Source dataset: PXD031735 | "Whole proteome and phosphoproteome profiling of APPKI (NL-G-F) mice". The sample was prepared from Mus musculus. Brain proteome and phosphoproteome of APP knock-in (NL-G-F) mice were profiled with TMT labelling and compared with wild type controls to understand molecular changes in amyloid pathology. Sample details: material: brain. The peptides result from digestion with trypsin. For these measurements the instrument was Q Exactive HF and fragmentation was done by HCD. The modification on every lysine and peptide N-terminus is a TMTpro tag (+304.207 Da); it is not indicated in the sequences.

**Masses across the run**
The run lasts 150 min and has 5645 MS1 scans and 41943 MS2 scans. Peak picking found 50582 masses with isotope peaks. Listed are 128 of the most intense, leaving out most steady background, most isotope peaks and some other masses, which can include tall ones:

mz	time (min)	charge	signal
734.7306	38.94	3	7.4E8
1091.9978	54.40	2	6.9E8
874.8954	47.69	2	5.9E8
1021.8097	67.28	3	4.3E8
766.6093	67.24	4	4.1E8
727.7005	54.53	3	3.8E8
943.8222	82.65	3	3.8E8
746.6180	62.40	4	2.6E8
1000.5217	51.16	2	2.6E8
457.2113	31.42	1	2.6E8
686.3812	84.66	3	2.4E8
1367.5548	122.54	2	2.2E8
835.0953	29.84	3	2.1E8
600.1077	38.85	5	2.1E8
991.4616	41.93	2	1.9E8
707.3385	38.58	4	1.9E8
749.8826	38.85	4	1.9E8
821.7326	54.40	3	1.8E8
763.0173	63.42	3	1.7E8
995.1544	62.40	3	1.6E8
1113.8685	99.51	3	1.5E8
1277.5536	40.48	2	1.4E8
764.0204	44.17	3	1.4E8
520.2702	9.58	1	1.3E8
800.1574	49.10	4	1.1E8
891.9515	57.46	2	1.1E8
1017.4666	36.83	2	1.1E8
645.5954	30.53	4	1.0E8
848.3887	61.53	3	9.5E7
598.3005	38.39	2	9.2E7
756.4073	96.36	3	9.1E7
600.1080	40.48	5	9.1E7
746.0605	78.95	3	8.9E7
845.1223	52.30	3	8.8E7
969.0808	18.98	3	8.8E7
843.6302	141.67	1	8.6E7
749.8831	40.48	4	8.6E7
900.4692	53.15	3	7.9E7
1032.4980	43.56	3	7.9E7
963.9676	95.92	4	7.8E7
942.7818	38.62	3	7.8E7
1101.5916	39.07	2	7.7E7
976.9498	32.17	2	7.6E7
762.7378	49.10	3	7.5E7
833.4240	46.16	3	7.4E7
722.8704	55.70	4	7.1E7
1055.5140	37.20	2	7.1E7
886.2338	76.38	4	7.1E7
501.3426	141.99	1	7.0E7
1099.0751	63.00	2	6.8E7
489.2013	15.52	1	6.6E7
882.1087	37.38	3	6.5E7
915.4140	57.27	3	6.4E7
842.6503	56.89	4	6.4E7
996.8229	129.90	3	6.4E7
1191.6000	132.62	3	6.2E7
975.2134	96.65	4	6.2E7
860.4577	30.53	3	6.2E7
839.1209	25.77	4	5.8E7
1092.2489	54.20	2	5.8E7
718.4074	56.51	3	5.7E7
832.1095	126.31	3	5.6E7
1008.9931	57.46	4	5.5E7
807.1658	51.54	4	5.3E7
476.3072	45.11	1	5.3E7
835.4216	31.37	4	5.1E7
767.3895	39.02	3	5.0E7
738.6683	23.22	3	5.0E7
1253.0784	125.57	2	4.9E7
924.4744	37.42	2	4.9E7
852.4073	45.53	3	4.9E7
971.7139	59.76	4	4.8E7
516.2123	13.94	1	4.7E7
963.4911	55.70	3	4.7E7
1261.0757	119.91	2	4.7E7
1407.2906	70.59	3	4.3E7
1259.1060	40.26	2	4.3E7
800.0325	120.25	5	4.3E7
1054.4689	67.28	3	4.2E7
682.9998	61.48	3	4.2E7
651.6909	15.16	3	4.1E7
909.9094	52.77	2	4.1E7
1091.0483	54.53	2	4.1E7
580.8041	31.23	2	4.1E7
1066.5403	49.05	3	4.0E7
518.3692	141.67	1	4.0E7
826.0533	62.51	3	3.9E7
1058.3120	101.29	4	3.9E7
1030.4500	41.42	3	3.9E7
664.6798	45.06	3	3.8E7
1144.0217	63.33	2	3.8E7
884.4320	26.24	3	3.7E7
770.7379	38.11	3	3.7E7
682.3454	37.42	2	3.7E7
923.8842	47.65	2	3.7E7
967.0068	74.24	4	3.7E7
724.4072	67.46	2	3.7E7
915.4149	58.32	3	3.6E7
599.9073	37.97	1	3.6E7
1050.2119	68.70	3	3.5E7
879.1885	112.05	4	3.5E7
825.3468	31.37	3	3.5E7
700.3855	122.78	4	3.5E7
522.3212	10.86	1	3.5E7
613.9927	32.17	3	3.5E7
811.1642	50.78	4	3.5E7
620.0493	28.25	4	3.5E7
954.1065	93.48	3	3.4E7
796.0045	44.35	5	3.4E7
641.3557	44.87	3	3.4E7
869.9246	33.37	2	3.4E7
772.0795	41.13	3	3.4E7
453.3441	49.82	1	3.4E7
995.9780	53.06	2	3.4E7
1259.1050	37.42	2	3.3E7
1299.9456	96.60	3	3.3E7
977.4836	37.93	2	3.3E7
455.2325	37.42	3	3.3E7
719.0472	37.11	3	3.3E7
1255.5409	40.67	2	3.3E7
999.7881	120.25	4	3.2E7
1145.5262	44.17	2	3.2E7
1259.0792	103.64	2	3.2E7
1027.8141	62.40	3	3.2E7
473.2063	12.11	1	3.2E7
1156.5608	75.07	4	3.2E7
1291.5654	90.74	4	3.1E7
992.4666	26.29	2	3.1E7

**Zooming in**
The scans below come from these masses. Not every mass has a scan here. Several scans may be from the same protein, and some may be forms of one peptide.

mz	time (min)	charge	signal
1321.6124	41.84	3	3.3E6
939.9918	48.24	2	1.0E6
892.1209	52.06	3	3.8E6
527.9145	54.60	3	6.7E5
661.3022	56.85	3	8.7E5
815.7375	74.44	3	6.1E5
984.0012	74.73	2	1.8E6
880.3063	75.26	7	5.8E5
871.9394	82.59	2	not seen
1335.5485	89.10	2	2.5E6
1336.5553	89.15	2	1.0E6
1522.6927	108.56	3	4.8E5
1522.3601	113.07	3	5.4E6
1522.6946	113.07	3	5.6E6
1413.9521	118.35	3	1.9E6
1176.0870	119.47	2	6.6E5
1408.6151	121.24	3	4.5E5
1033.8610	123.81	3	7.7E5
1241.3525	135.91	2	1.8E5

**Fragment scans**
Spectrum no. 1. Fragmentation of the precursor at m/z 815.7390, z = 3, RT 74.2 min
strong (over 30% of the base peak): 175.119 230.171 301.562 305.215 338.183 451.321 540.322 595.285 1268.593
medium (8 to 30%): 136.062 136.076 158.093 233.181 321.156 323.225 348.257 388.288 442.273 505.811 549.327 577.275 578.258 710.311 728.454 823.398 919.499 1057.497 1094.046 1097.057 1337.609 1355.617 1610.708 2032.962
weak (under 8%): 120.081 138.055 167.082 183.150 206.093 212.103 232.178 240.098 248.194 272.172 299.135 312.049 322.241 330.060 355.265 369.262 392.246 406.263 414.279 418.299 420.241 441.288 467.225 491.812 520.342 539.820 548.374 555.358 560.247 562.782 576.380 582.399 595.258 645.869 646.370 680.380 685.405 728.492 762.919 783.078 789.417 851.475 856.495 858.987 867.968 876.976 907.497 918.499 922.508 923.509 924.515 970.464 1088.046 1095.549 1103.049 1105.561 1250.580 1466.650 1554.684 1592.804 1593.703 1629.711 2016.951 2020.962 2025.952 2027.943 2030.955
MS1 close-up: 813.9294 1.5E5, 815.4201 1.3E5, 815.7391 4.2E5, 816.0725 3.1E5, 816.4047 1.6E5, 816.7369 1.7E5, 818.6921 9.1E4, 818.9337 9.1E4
Ion assignments: 175.119 y1, 338.183 y2, 467.225 y3, 595.285 y4, 710.311 y5, 823.398 y6, 970.464 y7, 1057.497 y8, 1268.593 y10, 369.262 b1(2+), 441.288 b3(2+), 505.811 b4(2+), 158.093 y1-17, 321.156 y2-17, 577.275 y4-18, 578.258 y4-17, 1250.580 y10-18, 1337.609 y11-98, 1466.650 y12-98, 1610.708 y14-98, 540.322 b5-98(2+), 645.869 b7-98(2+), 762.919 b9-98(2+), 876.976 b11-98(2+), 783.078 prec-98(3+), 212.103 int. PN, 299.135 int. PNS, 120.081 imm F, 136.076 imm Y, 305.215 intact tag, 646.370 b7-98(2+) 13C
Suggested sequence: KGSES[Phospho]PNSFLDQEYR
Conf.: 99%
Next best: nothing close

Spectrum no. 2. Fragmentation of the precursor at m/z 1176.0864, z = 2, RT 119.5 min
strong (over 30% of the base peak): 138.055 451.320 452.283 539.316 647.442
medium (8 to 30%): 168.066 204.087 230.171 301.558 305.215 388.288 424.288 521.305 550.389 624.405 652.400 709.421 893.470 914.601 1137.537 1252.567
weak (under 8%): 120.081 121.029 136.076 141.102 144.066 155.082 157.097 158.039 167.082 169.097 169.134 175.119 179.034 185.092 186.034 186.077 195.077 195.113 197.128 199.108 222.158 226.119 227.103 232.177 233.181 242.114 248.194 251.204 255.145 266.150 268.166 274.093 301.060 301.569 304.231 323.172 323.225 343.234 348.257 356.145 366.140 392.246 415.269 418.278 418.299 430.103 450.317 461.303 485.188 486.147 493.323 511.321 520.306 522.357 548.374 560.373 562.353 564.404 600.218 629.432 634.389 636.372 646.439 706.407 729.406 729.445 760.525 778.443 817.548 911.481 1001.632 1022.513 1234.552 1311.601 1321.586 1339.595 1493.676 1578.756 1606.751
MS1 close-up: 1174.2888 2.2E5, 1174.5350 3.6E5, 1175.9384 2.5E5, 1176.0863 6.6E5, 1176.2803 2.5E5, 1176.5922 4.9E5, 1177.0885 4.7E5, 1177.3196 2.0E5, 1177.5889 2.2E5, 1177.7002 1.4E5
Ion assignments: 451.320 y1, 550.389 y2, 647.442 y3, 760.525 y4, 817.548 y5, 914.601 y6, 1001.632 y7, 452.283 b1, 539.316 b2, 652.400 b3, 709.421 b4, 629.432 y3-18, 521.305 b2-18, 634.389 b3-18, 778.443 b5-98, 893.470 b6-98, 1022.513 b7-98, 1137.537 b8-98, 1252.567 b9-98, 1339.595 b10-98, 1493.676 b12-98, 1606.751 b13-98, 424.288 a1, 511.321 a2, 624.405 a3, 155.082 int. PG, 157.097 int. SP-28, 167.082 int. SP-18, 169.134 int. PV-28, 185.092 int. SP, 197.128 int. PV, 242.114 int. SPG, 268.166 int. PGL, 120.081 imm F, 305.215 intact tag
Suggested sequence: FSIGS[Phospho]DEDDSPGLPVK
Conf.: 99%
Next best: nothing close

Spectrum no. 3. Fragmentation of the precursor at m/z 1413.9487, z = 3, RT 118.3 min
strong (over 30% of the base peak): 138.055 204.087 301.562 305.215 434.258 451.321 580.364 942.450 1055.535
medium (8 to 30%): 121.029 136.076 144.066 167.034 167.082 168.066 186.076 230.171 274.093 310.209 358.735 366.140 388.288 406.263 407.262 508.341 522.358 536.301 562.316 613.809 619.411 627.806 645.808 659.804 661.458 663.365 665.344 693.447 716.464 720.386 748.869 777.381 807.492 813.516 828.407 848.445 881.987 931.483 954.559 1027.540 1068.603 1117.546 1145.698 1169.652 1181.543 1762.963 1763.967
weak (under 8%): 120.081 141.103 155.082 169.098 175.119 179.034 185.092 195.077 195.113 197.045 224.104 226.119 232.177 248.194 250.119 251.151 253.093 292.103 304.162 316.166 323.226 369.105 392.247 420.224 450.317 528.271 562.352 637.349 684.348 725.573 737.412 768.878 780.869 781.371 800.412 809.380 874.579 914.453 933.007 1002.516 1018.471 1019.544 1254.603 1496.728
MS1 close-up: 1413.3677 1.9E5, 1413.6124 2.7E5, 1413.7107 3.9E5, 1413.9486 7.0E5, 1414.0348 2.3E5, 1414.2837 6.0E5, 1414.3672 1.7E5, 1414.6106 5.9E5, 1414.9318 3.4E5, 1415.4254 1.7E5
Ion assignments: 451.321 y1, 580.364 y2, 693.447 y3, 807.492 y4, 954.559 y5, 1068.603 y6, 1169.652 y7, 434.258 b1, 562.316 b2, 663.365 b3, 720.386 b4, 848.445 b5, 1181.543 b8, 659.804 b9(2+), 780.869 b11(2+), 809.380 b12(2+), 562.352 y2-18, 931.483 b6-64, 1002.516 b7-64, 1117.546 b8-64, 1254.603 b9-64, 1496.728 b11-64, 406.263 a1, 120.081 imm F, 305.215 intact tag, 781.371 b11(2+) 13C
Suggested sequence: EQTGQM[Oxidation]ADHLEGLS[Phospho]S[Phospho]DDEETSTDITNFNLEK via the M+1 peak
Conf.: 15%
Next best: EQTGQM[Oxidation]ADHLEGLSSDDEETS[Phospho]T[Phospho]DITNFNLEK via the M+1 peak (10%); EQTGQM[Oxidation]ADHLEGLSS[Phospho]DDEETS[Phospho]TDITNFNLEK via the M+1 peak (10%); EQTGQM[Oxidation]ADHLEGLSS[Phospho]DDEET[Phospho]STDITNFNLEK via the M+1 peak (10%)

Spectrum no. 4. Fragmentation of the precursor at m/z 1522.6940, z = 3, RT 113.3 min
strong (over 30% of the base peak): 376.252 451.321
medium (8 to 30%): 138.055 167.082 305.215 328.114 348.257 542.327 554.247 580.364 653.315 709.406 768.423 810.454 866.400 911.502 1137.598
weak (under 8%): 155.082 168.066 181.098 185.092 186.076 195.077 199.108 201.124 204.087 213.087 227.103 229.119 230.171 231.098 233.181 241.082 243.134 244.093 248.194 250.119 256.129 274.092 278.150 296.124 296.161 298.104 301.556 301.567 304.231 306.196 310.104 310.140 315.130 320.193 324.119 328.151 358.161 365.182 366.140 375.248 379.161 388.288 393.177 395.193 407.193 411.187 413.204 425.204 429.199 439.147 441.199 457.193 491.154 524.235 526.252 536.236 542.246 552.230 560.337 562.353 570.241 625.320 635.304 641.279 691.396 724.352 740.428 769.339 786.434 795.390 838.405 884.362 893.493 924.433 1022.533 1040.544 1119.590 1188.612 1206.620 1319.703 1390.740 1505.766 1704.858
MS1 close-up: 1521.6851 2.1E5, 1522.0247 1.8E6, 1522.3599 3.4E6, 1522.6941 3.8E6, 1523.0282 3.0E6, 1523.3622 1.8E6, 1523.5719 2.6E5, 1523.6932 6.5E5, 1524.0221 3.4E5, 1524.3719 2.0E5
Ion assignments: 451.321 y1, 580.364 y2, 709.406 y3, 810.454 y4, 911.502 y5, 1040.544 y6, 1137.598 y7, 376.252 b1, 866.400 b5, 562.353 y2-18, 691.396 y3-18, 893.493 y5-18, 1022.533 y6-18, 1119.590 y7-18, 1206.620 y8-98, 1319.703 y9-98, 1390.740 y10-98, 1505.766 y11-98, 1704.858 y13-98, 542.327 b3-98, 768.423 b5-98, 348.257 a1, 838.405 a5, 181.098 int. PT-18, 185.092 int. PD-28, 199.108 int. PT, 201.124 int. EV-28, 213.087 int. PD, 227.103 int. PE, 229.119 int. EV, 231.098 int. TE, 243.134 int. LE, 244.093 int. QD, 278.150 int. PPT-18, 296.161 int. PPT, 310.140 int. PTE-18, 315.130 int. AQD, 328.114 int. PDD, 328.151 int. PTE, 358.161 int. EEV, 425.204 int. EPPT, 429.199 int. EEVA, 441.199 int. PDDL, 457.193 int. PTEE, 491.154 int. PS[Phospho]PE, 554.247 int. PPTEE, 570.241 int. PDDLE, 641.279 int. PDDLEA, 653.315 int. PPTEEV, 305.215 intact tag
Suggested sequence: APS[Phospho]PEPPTEEVAAETNSTPDDLEAQDALS[Phospho]PETTEEK via the M+2 peak
Conf.: 85%
Next best: nothing close

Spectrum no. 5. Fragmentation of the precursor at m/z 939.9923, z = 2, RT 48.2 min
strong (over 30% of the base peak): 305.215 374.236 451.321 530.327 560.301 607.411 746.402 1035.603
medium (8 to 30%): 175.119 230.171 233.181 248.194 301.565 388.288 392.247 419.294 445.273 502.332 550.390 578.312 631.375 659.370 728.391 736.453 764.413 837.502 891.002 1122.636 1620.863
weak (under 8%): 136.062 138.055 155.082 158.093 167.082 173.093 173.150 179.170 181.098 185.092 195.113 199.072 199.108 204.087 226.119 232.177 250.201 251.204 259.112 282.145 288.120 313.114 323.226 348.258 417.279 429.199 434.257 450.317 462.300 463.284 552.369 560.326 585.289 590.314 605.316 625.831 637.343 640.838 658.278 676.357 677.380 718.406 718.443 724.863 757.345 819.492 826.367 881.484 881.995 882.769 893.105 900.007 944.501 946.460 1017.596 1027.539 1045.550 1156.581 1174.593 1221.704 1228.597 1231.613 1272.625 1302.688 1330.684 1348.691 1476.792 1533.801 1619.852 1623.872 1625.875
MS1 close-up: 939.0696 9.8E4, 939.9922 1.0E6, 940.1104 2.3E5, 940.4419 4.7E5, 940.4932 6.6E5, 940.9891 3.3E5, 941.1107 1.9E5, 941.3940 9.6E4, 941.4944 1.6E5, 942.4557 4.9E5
Ion assignments: 451.321 y1, 550.390 y2, 607.411 y3, 736.453 y4, 837.502 y5, 1035.603 y7, 1122.636 y8, 1221.704 y9, 658.278 b3, 757.345 b4, 718.443 y4-18, 819.492 y5-18, 1017.596 y7-18, 445.273 b2-98, 560.301 b3-98, 659.370 b4-98, 746.402 b5-98, 826.367 b5-18, 944.501 b7-98, 1045.550 b8-98, 1174.593 b9-98, 1231.613 b10-98, 1330.684 b11-98, 891.002 prec-98(2+), 167.082 int. SP-18, 181.098 int. PT-18, 185.092 int. SP, 199.108 int. PT, 288.120 int. TEG, 429.199 int. PTTE, 585.289 int. PTTEGV, 305.215 intact tag
Suggested sequence: S[Phospho]ADVSPTTEGVK
Conf.: 99%
Next best: nothing close

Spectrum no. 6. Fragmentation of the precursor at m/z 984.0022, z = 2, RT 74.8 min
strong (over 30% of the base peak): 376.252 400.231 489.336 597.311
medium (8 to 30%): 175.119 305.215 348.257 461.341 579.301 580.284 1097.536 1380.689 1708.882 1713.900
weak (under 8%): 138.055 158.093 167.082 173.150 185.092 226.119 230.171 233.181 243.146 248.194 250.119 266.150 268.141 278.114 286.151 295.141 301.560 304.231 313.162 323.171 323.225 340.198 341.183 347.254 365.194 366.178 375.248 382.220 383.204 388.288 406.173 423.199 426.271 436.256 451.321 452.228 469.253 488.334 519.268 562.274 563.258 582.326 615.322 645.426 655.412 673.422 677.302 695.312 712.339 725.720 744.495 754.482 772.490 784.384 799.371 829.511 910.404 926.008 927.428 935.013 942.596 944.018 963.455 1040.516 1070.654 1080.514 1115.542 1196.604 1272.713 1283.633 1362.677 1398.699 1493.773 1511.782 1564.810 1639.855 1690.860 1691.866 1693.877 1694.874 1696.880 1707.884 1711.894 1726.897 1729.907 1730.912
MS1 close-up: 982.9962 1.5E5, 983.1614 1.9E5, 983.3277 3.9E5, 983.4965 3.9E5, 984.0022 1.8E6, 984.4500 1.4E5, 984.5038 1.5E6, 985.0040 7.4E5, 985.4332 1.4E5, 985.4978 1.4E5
Ion assignments: 175.119 y1, 400.231 y3, 376.252 b1, 489.336 b2, 673.422 b4, 772.490 b5, 829.511 b6, 942.596 b7, 1070.654 b8, 1272.713 b10, 158.093 y1-17, 286.151 y2-17, 382.220 y3-18, 383.204 y3-17, 469.253 y4-98, 597.311 y5-98, 712.339 y6-98, 799.371 y7-98, 927.428 y8-98, 1040.516 y9-98, 1097.536 y10-98, 1196.604 y11-98, 1283.633 y12-98, 1380.689 y13-98, 1493.773 y14-98, 655.412 b4-18, 754.482 b5-18, 348.257 a1, 461.341 a2, 645.426 a4, 744.495 a5, 935.013 prec-98(2+), 167.082 int. PS-18, 185.092 int. PS, 226.119 int. PQ, 341.183 int. PSVG, 582.326 int. PSVGLQ, 305.215 intact tag
Suggested sequence: ALPSVGLQSDQS[Phospho]PQR
Conf.: 99%
Next best: nothing close

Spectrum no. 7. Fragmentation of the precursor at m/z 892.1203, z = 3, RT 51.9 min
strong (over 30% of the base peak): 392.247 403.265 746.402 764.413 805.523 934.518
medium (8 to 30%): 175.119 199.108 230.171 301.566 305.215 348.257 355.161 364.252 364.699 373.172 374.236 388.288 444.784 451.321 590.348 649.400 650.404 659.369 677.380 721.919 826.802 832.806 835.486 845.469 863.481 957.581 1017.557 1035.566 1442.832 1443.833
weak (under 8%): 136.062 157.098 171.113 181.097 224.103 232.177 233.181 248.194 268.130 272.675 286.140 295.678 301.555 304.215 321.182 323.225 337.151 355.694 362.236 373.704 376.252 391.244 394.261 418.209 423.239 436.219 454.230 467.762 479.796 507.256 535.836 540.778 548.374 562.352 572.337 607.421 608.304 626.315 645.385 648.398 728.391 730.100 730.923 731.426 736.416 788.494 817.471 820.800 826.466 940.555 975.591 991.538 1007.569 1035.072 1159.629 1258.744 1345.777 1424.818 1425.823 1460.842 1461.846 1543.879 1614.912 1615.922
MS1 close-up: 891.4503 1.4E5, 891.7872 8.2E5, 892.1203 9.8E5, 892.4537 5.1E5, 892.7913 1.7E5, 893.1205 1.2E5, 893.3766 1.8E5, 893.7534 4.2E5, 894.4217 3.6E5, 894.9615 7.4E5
Ion assignments: 175.119 y1, 607.421 y2, 304.215 y2(2+), 805.523 y4, 403.265 y4(2+), 392.247 b1, 590.348 b3, 677.380 b4, 764.413 b5, 863.481 b6, 934.518 b7, 788.494 y4-17, 394.261 y4-18(2+), 444.784 y5-98(2+), 975.591 y6-98, 1460.842 y11-98, 730.923 y11-98(2+), 572.337 b3-18, 659.369 b4-18, 746.402 b5-18, 845.469 b6-18, 1017.557 b8-98, 364.252 a1, 562.352 a3, 736.416 a5, 835.486 a6, 171.113 int. VA, 181.097 int. PT-18, 199.108 int. PT, 268.130 int. PTS-18, 286.140 int. PTS, 373.172 int. PTSS, 305.215 intact tag, 731.426 y11-98(2+) 13C, 1461.846 y11-98 13C
Suggested sequence: SPTSSVAT[Phospho]PSSTIST[Phospho]PTKR via the M+1 peak
Conf.: 75%
Next best: SPTSSVATPSST[Phospho]IST[Phospho]PTKR via the M+1 peak (5%); SPTSSVATPSS[Phospho]TIST[Phospho]PTKR via the M+1 peak (5%)

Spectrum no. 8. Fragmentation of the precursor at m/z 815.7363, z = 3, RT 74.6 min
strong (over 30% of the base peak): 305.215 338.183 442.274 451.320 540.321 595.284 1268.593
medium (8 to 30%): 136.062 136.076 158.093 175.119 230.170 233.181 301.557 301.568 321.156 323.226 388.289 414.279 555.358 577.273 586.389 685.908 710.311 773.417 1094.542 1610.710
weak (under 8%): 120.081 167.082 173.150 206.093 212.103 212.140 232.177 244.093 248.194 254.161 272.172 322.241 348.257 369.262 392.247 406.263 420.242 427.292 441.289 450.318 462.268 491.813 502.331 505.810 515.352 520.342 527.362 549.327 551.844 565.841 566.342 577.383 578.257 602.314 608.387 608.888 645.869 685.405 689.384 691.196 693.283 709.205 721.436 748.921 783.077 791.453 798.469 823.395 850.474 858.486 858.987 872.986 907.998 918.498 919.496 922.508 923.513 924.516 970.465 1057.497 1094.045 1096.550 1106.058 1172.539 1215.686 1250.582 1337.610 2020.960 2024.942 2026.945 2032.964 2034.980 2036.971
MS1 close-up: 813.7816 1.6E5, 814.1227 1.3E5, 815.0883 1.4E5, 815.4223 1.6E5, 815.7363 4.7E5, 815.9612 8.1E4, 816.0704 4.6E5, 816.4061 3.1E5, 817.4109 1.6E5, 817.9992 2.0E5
Same precursor as scan 1 and at about the same time. The peaks in common include that scan's y1, y2, y4, y5, y6, y7, y8 and y10.
Ion assignments: 175.119 y1, 338.183 y2, 595.284 y4, 710.311 y5, 823.395 y6, 970.465 y7, 1057.497 y8, 1268.593 y10, 369.262 b1(2+), 441.289 b3(2+), 505.810 b4(2+), 158.093 y1-17, 321.156 y2-17, 577.273 y4-18, 578.257 y4-17, 693.283 y5-17, 1250.582 y10-18, 1337.610 y11-98, 1610.710 y14-98, 540.321 b5-98(2+), 645.869 b7-98(2+), 689.384 b8-98(2+), 783.077 prec-98(3+), 120.081 imm F, 136.076 imm Y, 305.215 intact tag
Suggested sequence: KGSES[Phospho]PNSFLDQEYR
Conf.: 99%
Next best: nothing close

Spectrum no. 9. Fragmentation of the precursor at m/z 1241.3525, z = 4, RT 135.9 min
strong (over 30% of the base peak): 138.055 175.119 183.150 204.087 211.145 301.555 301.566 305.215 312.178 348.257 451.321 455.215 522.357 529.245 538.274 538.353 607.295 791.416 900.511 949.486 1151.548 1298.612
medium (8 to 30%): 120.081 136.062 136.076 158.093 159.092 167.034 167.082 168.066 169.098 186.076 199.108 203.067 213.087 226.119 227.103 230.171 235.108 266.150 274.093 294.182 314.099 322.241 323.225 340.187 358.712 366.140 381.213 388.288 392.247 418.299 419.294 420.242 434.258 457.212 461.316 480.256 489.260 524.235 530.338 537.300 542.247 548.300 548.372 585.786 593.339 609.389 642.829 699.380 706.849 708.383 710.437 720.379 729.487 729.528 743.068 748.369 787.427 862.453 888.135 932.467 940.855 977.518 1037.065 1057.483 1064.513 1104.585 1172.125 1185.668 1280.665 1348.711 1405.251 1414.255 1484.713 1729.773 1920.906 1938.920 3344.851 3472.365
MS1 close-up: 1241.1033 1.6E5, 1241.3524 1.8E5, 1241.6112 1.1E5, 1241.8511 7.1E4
Ion assignments: 175.119 y1, 312.178 y2, 538.274 y4, 524.235 y9(2+), 461.316 b1, 1057.483 b5, 529.245 b5(2+), 585.786 b6(2+), 706.849 b8(2+), 158.093 y1-17, 607.295 y5-98, 720.379 y6-98, 791.416 y7-98, 949.486 y9-98, 1064.513 y10-98, 1151.548 y11-98, 1298.612 y12-98, 1484.713 y14-98, 1938.920 y18-98, 530.338 b2-98, 358.712 b3-98(2+), 480.256 b5-98(2+), 1185.668 b7-98, 593.339 b7-98(2+), 708.383 b9-98(2+), 748.369 b9-18(2+), 1104.585 b17-98(2+), 340.187 int. PLE, 455.215 int. PLED, 542.247 int. PLEDS, 120.081 imm F, 136.076 imm Y, 159.092 imm W, 305.215 intact tag
Suggested sequence: RS[Phospho]WQDLIETPLTSSGLHYLQTLPLEDSVFSDSAAIS[Phospho]PEHR via the M+2 peak
Conf.: 99%
Next best: nothing close

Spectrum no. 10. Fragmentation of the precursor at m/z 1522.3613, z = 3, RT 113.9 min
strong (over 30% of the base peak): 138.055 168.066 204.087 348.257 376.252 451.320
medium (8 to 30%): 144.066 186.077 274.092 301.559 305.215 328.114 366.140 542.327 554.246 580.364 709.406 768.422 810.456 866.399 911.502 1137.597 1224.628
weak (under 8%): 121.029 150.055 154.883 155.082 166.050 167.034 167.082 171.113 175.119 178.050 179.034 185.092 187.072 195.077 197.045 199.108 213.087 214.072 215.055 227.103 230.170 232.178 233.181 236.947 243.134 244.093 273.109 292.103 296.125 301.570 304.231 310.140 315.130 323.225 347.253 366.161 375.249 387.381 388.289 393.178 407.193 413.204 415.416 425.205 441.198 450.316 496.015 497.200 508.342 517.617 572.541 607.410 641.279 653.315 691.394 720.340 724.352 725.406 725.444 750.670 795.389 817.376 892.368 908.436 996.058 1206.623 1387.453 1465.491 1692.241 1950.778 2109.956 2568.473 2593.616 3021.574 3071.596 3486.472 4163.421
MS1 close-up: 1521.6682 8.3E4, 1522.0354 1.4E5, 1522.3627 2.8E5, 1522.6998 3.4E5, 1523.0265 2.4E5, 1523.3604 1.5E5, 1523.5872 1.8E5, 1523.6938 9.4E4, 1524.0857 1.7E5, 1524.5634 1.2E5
Ion assignments: 451.320 y1, 580.364 y2, 709.406 y3, 810.456 y4, 911.502 y5, 1137.597 y7, 1224.628 y8, 376.252 b1, 866.399 b5, 691.394 y3-18, 1206.623 y8-18, 542.327 b3-98, 768.422 b5-98, 348.257 a1, 315.130 int. AQD, 328.114 int. PDD, 425.205 int. EPPT, 441.198 int. PDDL, 554.246 int. PPTEE, 641.279 int. PDDLEA, 653.315 int. PPTEEV, 305.215 intact tag
Suggested sequence: APS[Phospho]PEPPTEEVAAETNST[Phospho]PDDLEAQDALSPETTEEK via the M+1 peak
Conf.: 50%
Next best: APS[Phospho]PEPPTEEVAAETNS[Phospho]TPDDLEAQDALSPETTEEK via the M+1 peak (20%); APS[Phospho]PEPPTEEVAAET[Phospho]NSTPDDLEAQDALSPETTEEK via the M+1 peak (10%)

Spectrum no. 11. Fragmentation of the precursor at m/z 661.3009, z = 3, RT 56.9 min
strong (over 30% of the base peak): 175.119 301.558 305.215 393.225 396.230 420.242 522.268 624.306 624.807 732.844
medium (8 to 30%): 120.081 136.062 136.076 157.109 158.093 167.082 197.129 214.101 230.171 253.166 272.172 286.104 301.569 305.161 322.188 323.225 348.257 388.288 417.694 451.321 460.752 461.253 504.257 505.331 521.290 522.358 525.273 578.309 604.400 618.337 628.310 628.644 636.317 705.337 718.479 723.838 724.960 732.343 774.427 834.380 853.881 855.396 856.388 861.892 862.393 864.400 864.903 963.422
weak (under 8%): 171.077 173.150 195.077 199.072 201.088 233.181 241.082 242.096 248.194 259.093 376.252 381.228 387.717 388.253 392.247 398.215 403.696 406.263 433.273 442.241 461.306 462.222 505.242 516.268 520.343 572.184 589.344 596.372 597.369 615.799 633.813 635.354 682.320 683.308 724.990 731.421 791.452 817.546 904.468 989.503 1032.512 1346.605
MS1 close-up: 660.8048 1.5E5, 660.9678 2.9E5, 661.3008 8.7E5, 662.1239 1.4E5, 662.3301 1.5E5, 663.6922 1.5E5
Ion assignments: 175.119 y1, 322.188 y2, 393.225 y3, 522.268 y4, 791.452 y6, 396.230 y6(2+), 460.752 y7(2+), 525.273 y8(2+), 420.242 b1, 521.290 b2, 636.317 b3, 157.109 y1-18, 158.093 y1-17, 305.161 y2-17, 504.257 y4-18, 505.242 y4-17, 774.427 y6-17, 387.717 y6-17(2+), 1032.512 y8-17, 516.268 y8-18(2+), 624.306 y10-98(2+), 732.343 y12-98(2+), 705.337 b4-98, 834.380 b5-98, 963.422 b6-98, 392.247 a1, 628.310 prec-98(3+), 120.081 imm F, 305.215 intact tag, 461.253 y7(2+) 13C, 624.807 y10-98(2+) 13C, 628.644 prec-98(3+) 13C, 732.844 y12-98(2+) 13C
Suggested sequence: DTDS[Phospho]EEEIREAFR via the M+1 peak
Conf.: 99%
Next best: nothing close

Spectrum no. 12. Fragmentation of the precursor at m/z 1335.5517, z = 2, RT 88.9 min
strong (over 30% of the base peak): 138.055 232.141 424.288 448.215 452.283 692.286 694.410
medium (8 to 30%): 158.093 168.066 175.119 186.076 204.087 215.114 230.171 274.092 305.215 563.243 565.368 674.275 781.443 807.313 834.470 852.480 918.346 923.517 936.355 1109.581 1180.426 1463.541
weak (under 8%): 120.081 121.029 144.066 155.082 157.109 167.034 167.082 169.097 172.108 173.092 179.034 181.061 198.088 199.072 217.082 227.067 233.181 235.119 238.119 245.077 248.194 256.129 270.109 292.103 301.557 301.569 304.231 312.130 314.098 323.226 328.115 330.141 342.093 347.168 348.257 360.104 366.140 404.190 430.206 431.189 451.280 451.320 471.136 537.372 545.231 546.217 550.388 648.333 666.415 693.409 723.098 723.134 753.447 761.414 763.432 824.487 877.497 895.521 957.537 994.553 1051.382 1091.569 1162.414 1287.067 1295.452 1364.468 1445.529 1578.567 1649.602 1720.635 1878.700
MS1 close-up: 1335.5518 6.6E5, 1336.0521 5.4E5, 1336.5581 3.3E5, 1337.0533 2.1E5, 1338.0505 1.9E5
Ion assignments: 175.119 y1, 232.141 y2, 347.168 y3, 448.215 y4, 563.243 y5, 692.286 y6, 807.313 y7, 936.355 y8, 1051.382 y9, 1180.426 y10, 1295.452 y11, 452.283 b1, 565.368 b2, 694.410 b3, 781.443 b4, 852.480 b5, 923.517 b6, 994.553 b7, 1109.581 b8, 157.109 y1-18, 158.093 y1-17, 215.114 y2-17, 330.141 y3-17, 430.206 y4-18, 431.189 y4-17, 545.231 y5-18, 546.217 y5-17, 674.275 y6-18, 918.346 y8-18, 1162.414 y10-18, 1364.468 y12-98, 1463.541 y13-98, 1578.567 y14-98, 1649.602 y15-98, 1720.635 y16-98, 1878.700 y18-98, 763.432 b4-18, 834.470 b5-18, 1091.569 b8-18, 424.288 a1, 537.372 a2, 666.415 a3, 753.447 a4, 824.487 a5, 895.521 a6, 199.072 int. ES-18, 217.082 int. ES, 227.067 int. DE-18, 245.077 int. DE, 342.093 int. DED-18, 360.104 int. DED, 120.081 imm F, 305.215 intact tag
Suggested sequence: FLESAAADVS[Phospho]DEDEDEDTDGR
Conf.: 99%
Next best: nothing close

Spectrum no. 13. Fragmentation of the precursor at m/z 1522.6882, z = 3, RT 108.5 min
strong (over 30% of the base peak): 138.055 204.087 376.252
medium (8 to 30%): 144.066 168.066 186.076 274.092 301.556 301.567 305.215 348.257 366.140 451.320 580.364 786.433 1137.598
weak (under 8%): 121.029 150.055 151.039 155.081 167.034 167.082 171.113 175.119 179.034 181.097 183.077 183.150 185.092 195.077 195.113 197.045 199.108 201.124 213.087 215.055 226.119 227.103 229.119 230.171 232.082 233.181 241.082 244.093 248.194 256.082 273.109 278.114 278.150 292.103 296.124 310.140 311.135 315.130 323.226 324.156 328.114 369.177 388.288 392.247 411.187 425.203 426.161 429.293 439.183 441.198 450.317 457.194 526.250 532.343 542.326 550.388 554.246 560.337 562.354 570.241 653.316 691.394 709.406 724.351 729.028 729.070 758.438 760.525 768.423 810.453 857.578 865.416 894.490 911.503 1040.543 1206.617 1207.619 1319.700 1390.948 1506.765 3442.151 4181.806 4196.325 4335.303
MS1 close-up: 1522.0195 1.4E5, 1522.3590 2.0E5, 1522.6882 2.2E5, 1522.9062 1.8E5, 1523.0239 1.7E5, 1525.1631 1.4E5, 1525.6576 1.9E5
Ion assignments: 451.320 y1, 580.364 y2, 709.406 y3, 810.453 y4, 911.503 y5, 1040.543 y6, 1137.598 y7, 376.252 b1, 560.337 b3, 786.433 b5, 562.354 y2-18, 691.394 y3-18, 1206.617 y8-98, 1319.700 y9-98, 542.326 b3-18, 768.423 b5-18, 348.257 a1, 532.343 a3, 758.438 a5, 315.130 int. AQD, 324.156 int. PEP, 328.114 int. PDD, 411.187 int. PSPE, 425.203 int. EPPT, 441.198 int. PDDL, 457.194 int. PTEE, 554.246 int. PPTEE, 570.241 int. PDDLE, 653.316 int. PPTEEV, 305.215 intact tag, 1207.619 y8-98 13C
Suggested sequence: APSPEPPTEEVAAETNST[Phospho]PDDLEAQDALS[Phospho]PETTEEK via the M+2 peak
Conf.: 45%
Next best: APSPEPPTEEVAAETNS[Phospho]TPDDLEAQDALS[Phospho]PETTEEK via the M+2 peak (15%); APSPEPPT[Phospho]EEVAAETNSTPDDLEAQDALS[Phospho]PETTEEK via the M+2 peak (15%); APSPEPPTEEVAAET[Phospho]NSTPDDLEAQDALS[Phospho]PETTEEK via the M+2 peak (10%)

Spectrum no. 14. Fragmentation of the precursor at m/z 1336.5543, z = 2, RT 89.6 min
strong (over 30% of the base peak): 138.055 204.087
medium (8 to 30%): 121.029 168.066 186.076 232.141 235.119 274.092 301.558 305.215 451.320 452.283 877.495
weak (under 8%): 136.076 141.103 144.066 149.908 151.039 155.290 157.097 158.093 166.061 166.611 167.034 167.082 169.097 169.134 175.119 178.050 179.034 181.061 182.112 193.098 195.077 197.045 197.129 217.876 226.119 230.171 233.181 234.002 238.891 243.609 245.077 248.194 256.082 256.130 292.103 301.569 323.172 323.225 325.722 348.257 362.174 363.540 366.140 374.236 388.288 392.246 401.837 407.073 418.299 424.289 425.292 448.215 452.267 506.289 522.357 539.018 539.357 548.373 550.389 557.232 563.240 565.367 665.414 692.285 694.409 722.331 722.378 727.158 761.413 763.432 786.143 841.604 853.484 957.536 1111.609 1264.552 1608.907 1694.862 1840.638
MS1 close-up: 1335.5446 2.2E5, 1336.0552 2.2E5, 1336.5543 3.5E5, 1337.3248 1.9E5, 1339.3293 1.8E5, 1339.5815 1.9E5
Ion assignments: 175.119 y1, 232.141 y2, 448.215 y4, 563.240 y5, 692.285 y6, 452.283 b1, 565.367 b2, 694.409 b3, 158.093 y1-17, 763.432 b4-98, 424.289 a1, 305.215 intact tag
Suggested sequence: FLES[Phospho]AAADVSDEDEDEDTDGR via the M+2 peak
Conf.: 55%
Next best: FLESAAADVS[Phospho]DEDEDEDTDGR via the M+2 peak (35%)

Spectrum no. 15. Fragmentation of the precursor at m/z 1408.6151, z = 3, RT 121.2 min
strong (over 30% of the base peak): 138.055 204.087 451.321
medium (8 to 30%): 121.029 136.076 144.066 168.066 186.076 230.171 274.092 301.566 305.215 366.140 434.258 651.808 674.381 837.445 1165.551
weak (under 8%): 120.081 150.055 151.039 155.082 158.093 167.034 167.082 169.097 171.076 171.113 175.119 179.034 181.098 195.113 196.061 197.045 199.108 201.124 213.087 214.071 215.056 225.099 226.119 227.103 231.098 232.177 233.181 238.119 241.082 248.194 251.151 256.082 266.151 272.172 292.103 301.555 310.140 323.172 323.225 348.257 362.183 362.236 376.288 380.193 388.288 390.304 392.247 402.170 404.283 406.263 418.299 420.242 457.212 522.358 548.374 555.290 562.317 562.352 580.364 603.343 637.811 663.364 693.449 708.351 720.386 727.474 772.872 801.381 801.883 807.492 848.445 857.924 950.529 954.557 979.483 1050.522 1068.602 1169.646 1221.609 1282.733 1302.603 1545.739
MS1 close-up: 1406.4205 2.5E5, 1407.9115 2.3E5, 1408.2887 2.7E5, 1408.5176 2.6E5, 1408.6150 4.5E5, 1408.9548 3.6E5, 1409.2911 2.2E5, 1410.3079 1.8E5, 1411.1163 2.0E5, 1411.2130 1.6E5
Ion assignments: 451.321 y1, 580.364 y2, 693.449 y3, 807.492 y4, 954.557 y5, 1068.602 y6, 1169.646 y7, 1282.733 y8, 434.258 b1, 562.317 b2, 663.364 b3, 720.386 b4, 848.445 b5, 979.483 b6, 1050.522 b7, 1165.551 b8, 1302.603 b9, 651.808 b9(2+), 708.351 b10(2+), 772.872 b11(2+), 801.381 b12(2+), 857.924 b13(2+), 562.352 y2-18, 406.263 a1, 362.183 int. HLE-18, 380.193 int. HLE, 120.081 imm F, 305.215 intact tag, 801.883 b12(2+) 13C
Suggested sequence: EQTGQMADHLEGLSS[Phospho]DDEETS[Phospho]TDITNFNLEK via the M+1 peak
Conf.: 10%
Next best: EQTGQMADHLEGLS[Phospho]SDDEETS[Phospho]TDITNFNLEK via the M+1 peak (10%); EQTGQMADHLEGLSSDDEET[Phospho]S[Phospho]TDITNFNLEK via the M+1 peak (10%); EQTGQMADHLEGLSSDDEETS[Phospho]T[Phospho]DITNFNLEK via the M+1 peak (10%)

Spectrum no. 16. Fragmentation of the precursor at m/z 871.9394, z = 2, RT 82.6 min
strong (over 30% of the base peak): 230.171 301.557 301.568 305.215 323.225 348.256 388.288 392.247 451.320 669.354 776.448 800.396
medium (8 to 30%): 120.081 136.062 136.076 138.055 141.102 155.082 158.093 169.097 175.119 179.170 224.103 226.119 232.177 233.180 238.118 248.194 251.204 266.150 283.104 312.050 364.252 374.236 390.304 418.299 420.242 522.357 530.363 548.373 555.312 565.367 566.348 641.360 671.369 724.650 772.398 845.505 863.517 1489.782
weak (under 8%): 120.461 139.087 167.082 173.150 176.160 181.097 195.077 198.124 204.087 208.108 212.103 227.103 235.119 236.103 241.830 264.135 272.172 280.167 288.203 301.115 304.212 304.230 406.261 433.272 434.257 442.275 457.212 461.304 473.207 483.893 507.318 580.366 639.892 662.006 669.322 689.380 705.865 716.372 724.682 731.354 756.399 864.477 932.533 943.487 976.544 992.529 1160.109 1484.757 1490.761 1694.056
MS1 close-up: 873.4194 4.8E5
Ion assignments: 451.320 y1, 566.348 y2, 943.487 y5, 392.247 b1, 555.312 b2, 669.354 b3, 800.396 b4, 845.505 y5-98, 976.544 y6-98, 364.252 a1, 641.360 a3, 772.398 a4, 136.076 imm Y, 305.215 intact tag
Suggested sequence: SYNMPS[Phospho]LDK
Conf.: 99%
Next best: nothing close

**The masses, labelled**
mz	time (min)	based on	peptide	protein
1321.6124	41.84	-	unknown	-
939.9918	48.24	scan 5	S[Phospho]ADVSPTTEGVK	Trim2
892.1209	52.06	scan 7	SPTSSVAT[Phospho]PSSTIST[Phospho]PTKR via the M+1 peak (site uncertain)	Cnksr2
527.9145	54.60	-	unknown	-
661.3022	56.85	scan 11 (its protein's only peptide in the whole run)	DTDS[Phospho]EEEIREAFR via the M+1 peak	Calm1 (or a close relative) (rests on one peptide)
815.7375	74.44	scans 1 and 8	KGSES[Phospho]PNSFLDQEYR	Cnksr2
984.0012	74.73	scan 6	ALPSVGLQSDQS[Phospho]PQR	Slc4a3
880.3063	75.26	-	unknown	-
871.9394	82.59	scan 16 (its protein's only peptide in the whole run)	SYNMPS[Phospho]LDK	Mia2 (rests on one peptide)
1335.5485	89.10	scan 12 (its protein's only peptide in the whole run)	FLESAAADVS[Phospho]DEDEDEDTDGR	Strn (rests on one peptide)
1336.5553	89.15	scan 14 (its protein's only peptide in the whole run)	FLES[Phospho]AAADVSDEDEDEDTDGR via the M+2 peak (site uncertain)	Strn (rests on one peptide)
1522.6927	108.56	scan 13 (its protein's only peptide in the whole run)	APSPEPPTEEVAAETNST[Phospho]PDDLEAQDALS[Phospho]PETTEEK via the M+2 peak (site uncertain)	Nckipsd (rests on one peptide)
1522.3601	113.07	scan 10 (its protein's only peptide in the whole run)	APS[Phospho]PEPPTEEVAAETNST[Phospho]PDDLEAQDALSPETTEEK via the M+1 peak (site uncertain)	Nckipsd (rests on one peptide)
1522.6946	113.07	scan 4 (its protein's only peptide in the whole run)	APS[Phospho]PEPPTEEVAAETNSTPDDLEAQDALS[Phospho]PETTEEK via the M+2 peak	Nckipsd (rests on one peptide)
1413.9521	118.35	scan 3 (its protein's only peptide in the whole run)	EQTGQM[Oxidation]ADHLEGLS[Phospho]S[Phospho]DDEETSTDITNFNLEK via the M+1 peak (only a guess)	Paxbp1, if the peptide is right (rests on one peptide)
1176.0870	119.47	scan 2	FSIGS[Phospho]DEDDSPGLPVK	Slc4a3
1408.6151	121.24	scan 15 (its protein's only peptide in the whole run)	EQTGQMADHLEGLSS[Phospho]DDEETS[Phospho]TDITNFNLEK via the M+1 peak (only a guess)	Paxbp1, if the peptide is right (rests on one peptide)
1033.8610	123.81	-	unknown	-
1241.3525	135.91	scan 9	RS[Phospho]WQDLIETPLTSSGLHYLQTLPLEDSVFSDSAAIS[Phospho]PEHR via the M+2 peak	Cnksr2

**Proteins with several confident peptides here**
- Scans 1, 7, 8 and 9: 3 peptides of Connector enhancer of kinase suppressor of ras 2 (Cnksr2, Q80YA9). These scans cover residues 325-343, 386-400 and 766-805 of its 1032 residues.
- Scans 2 and 6: 2 peptides of Anion exchange protein 3 (Slc4a3, P16283). These scans cover residues 166-181 and 187-201 of its 1227 residues.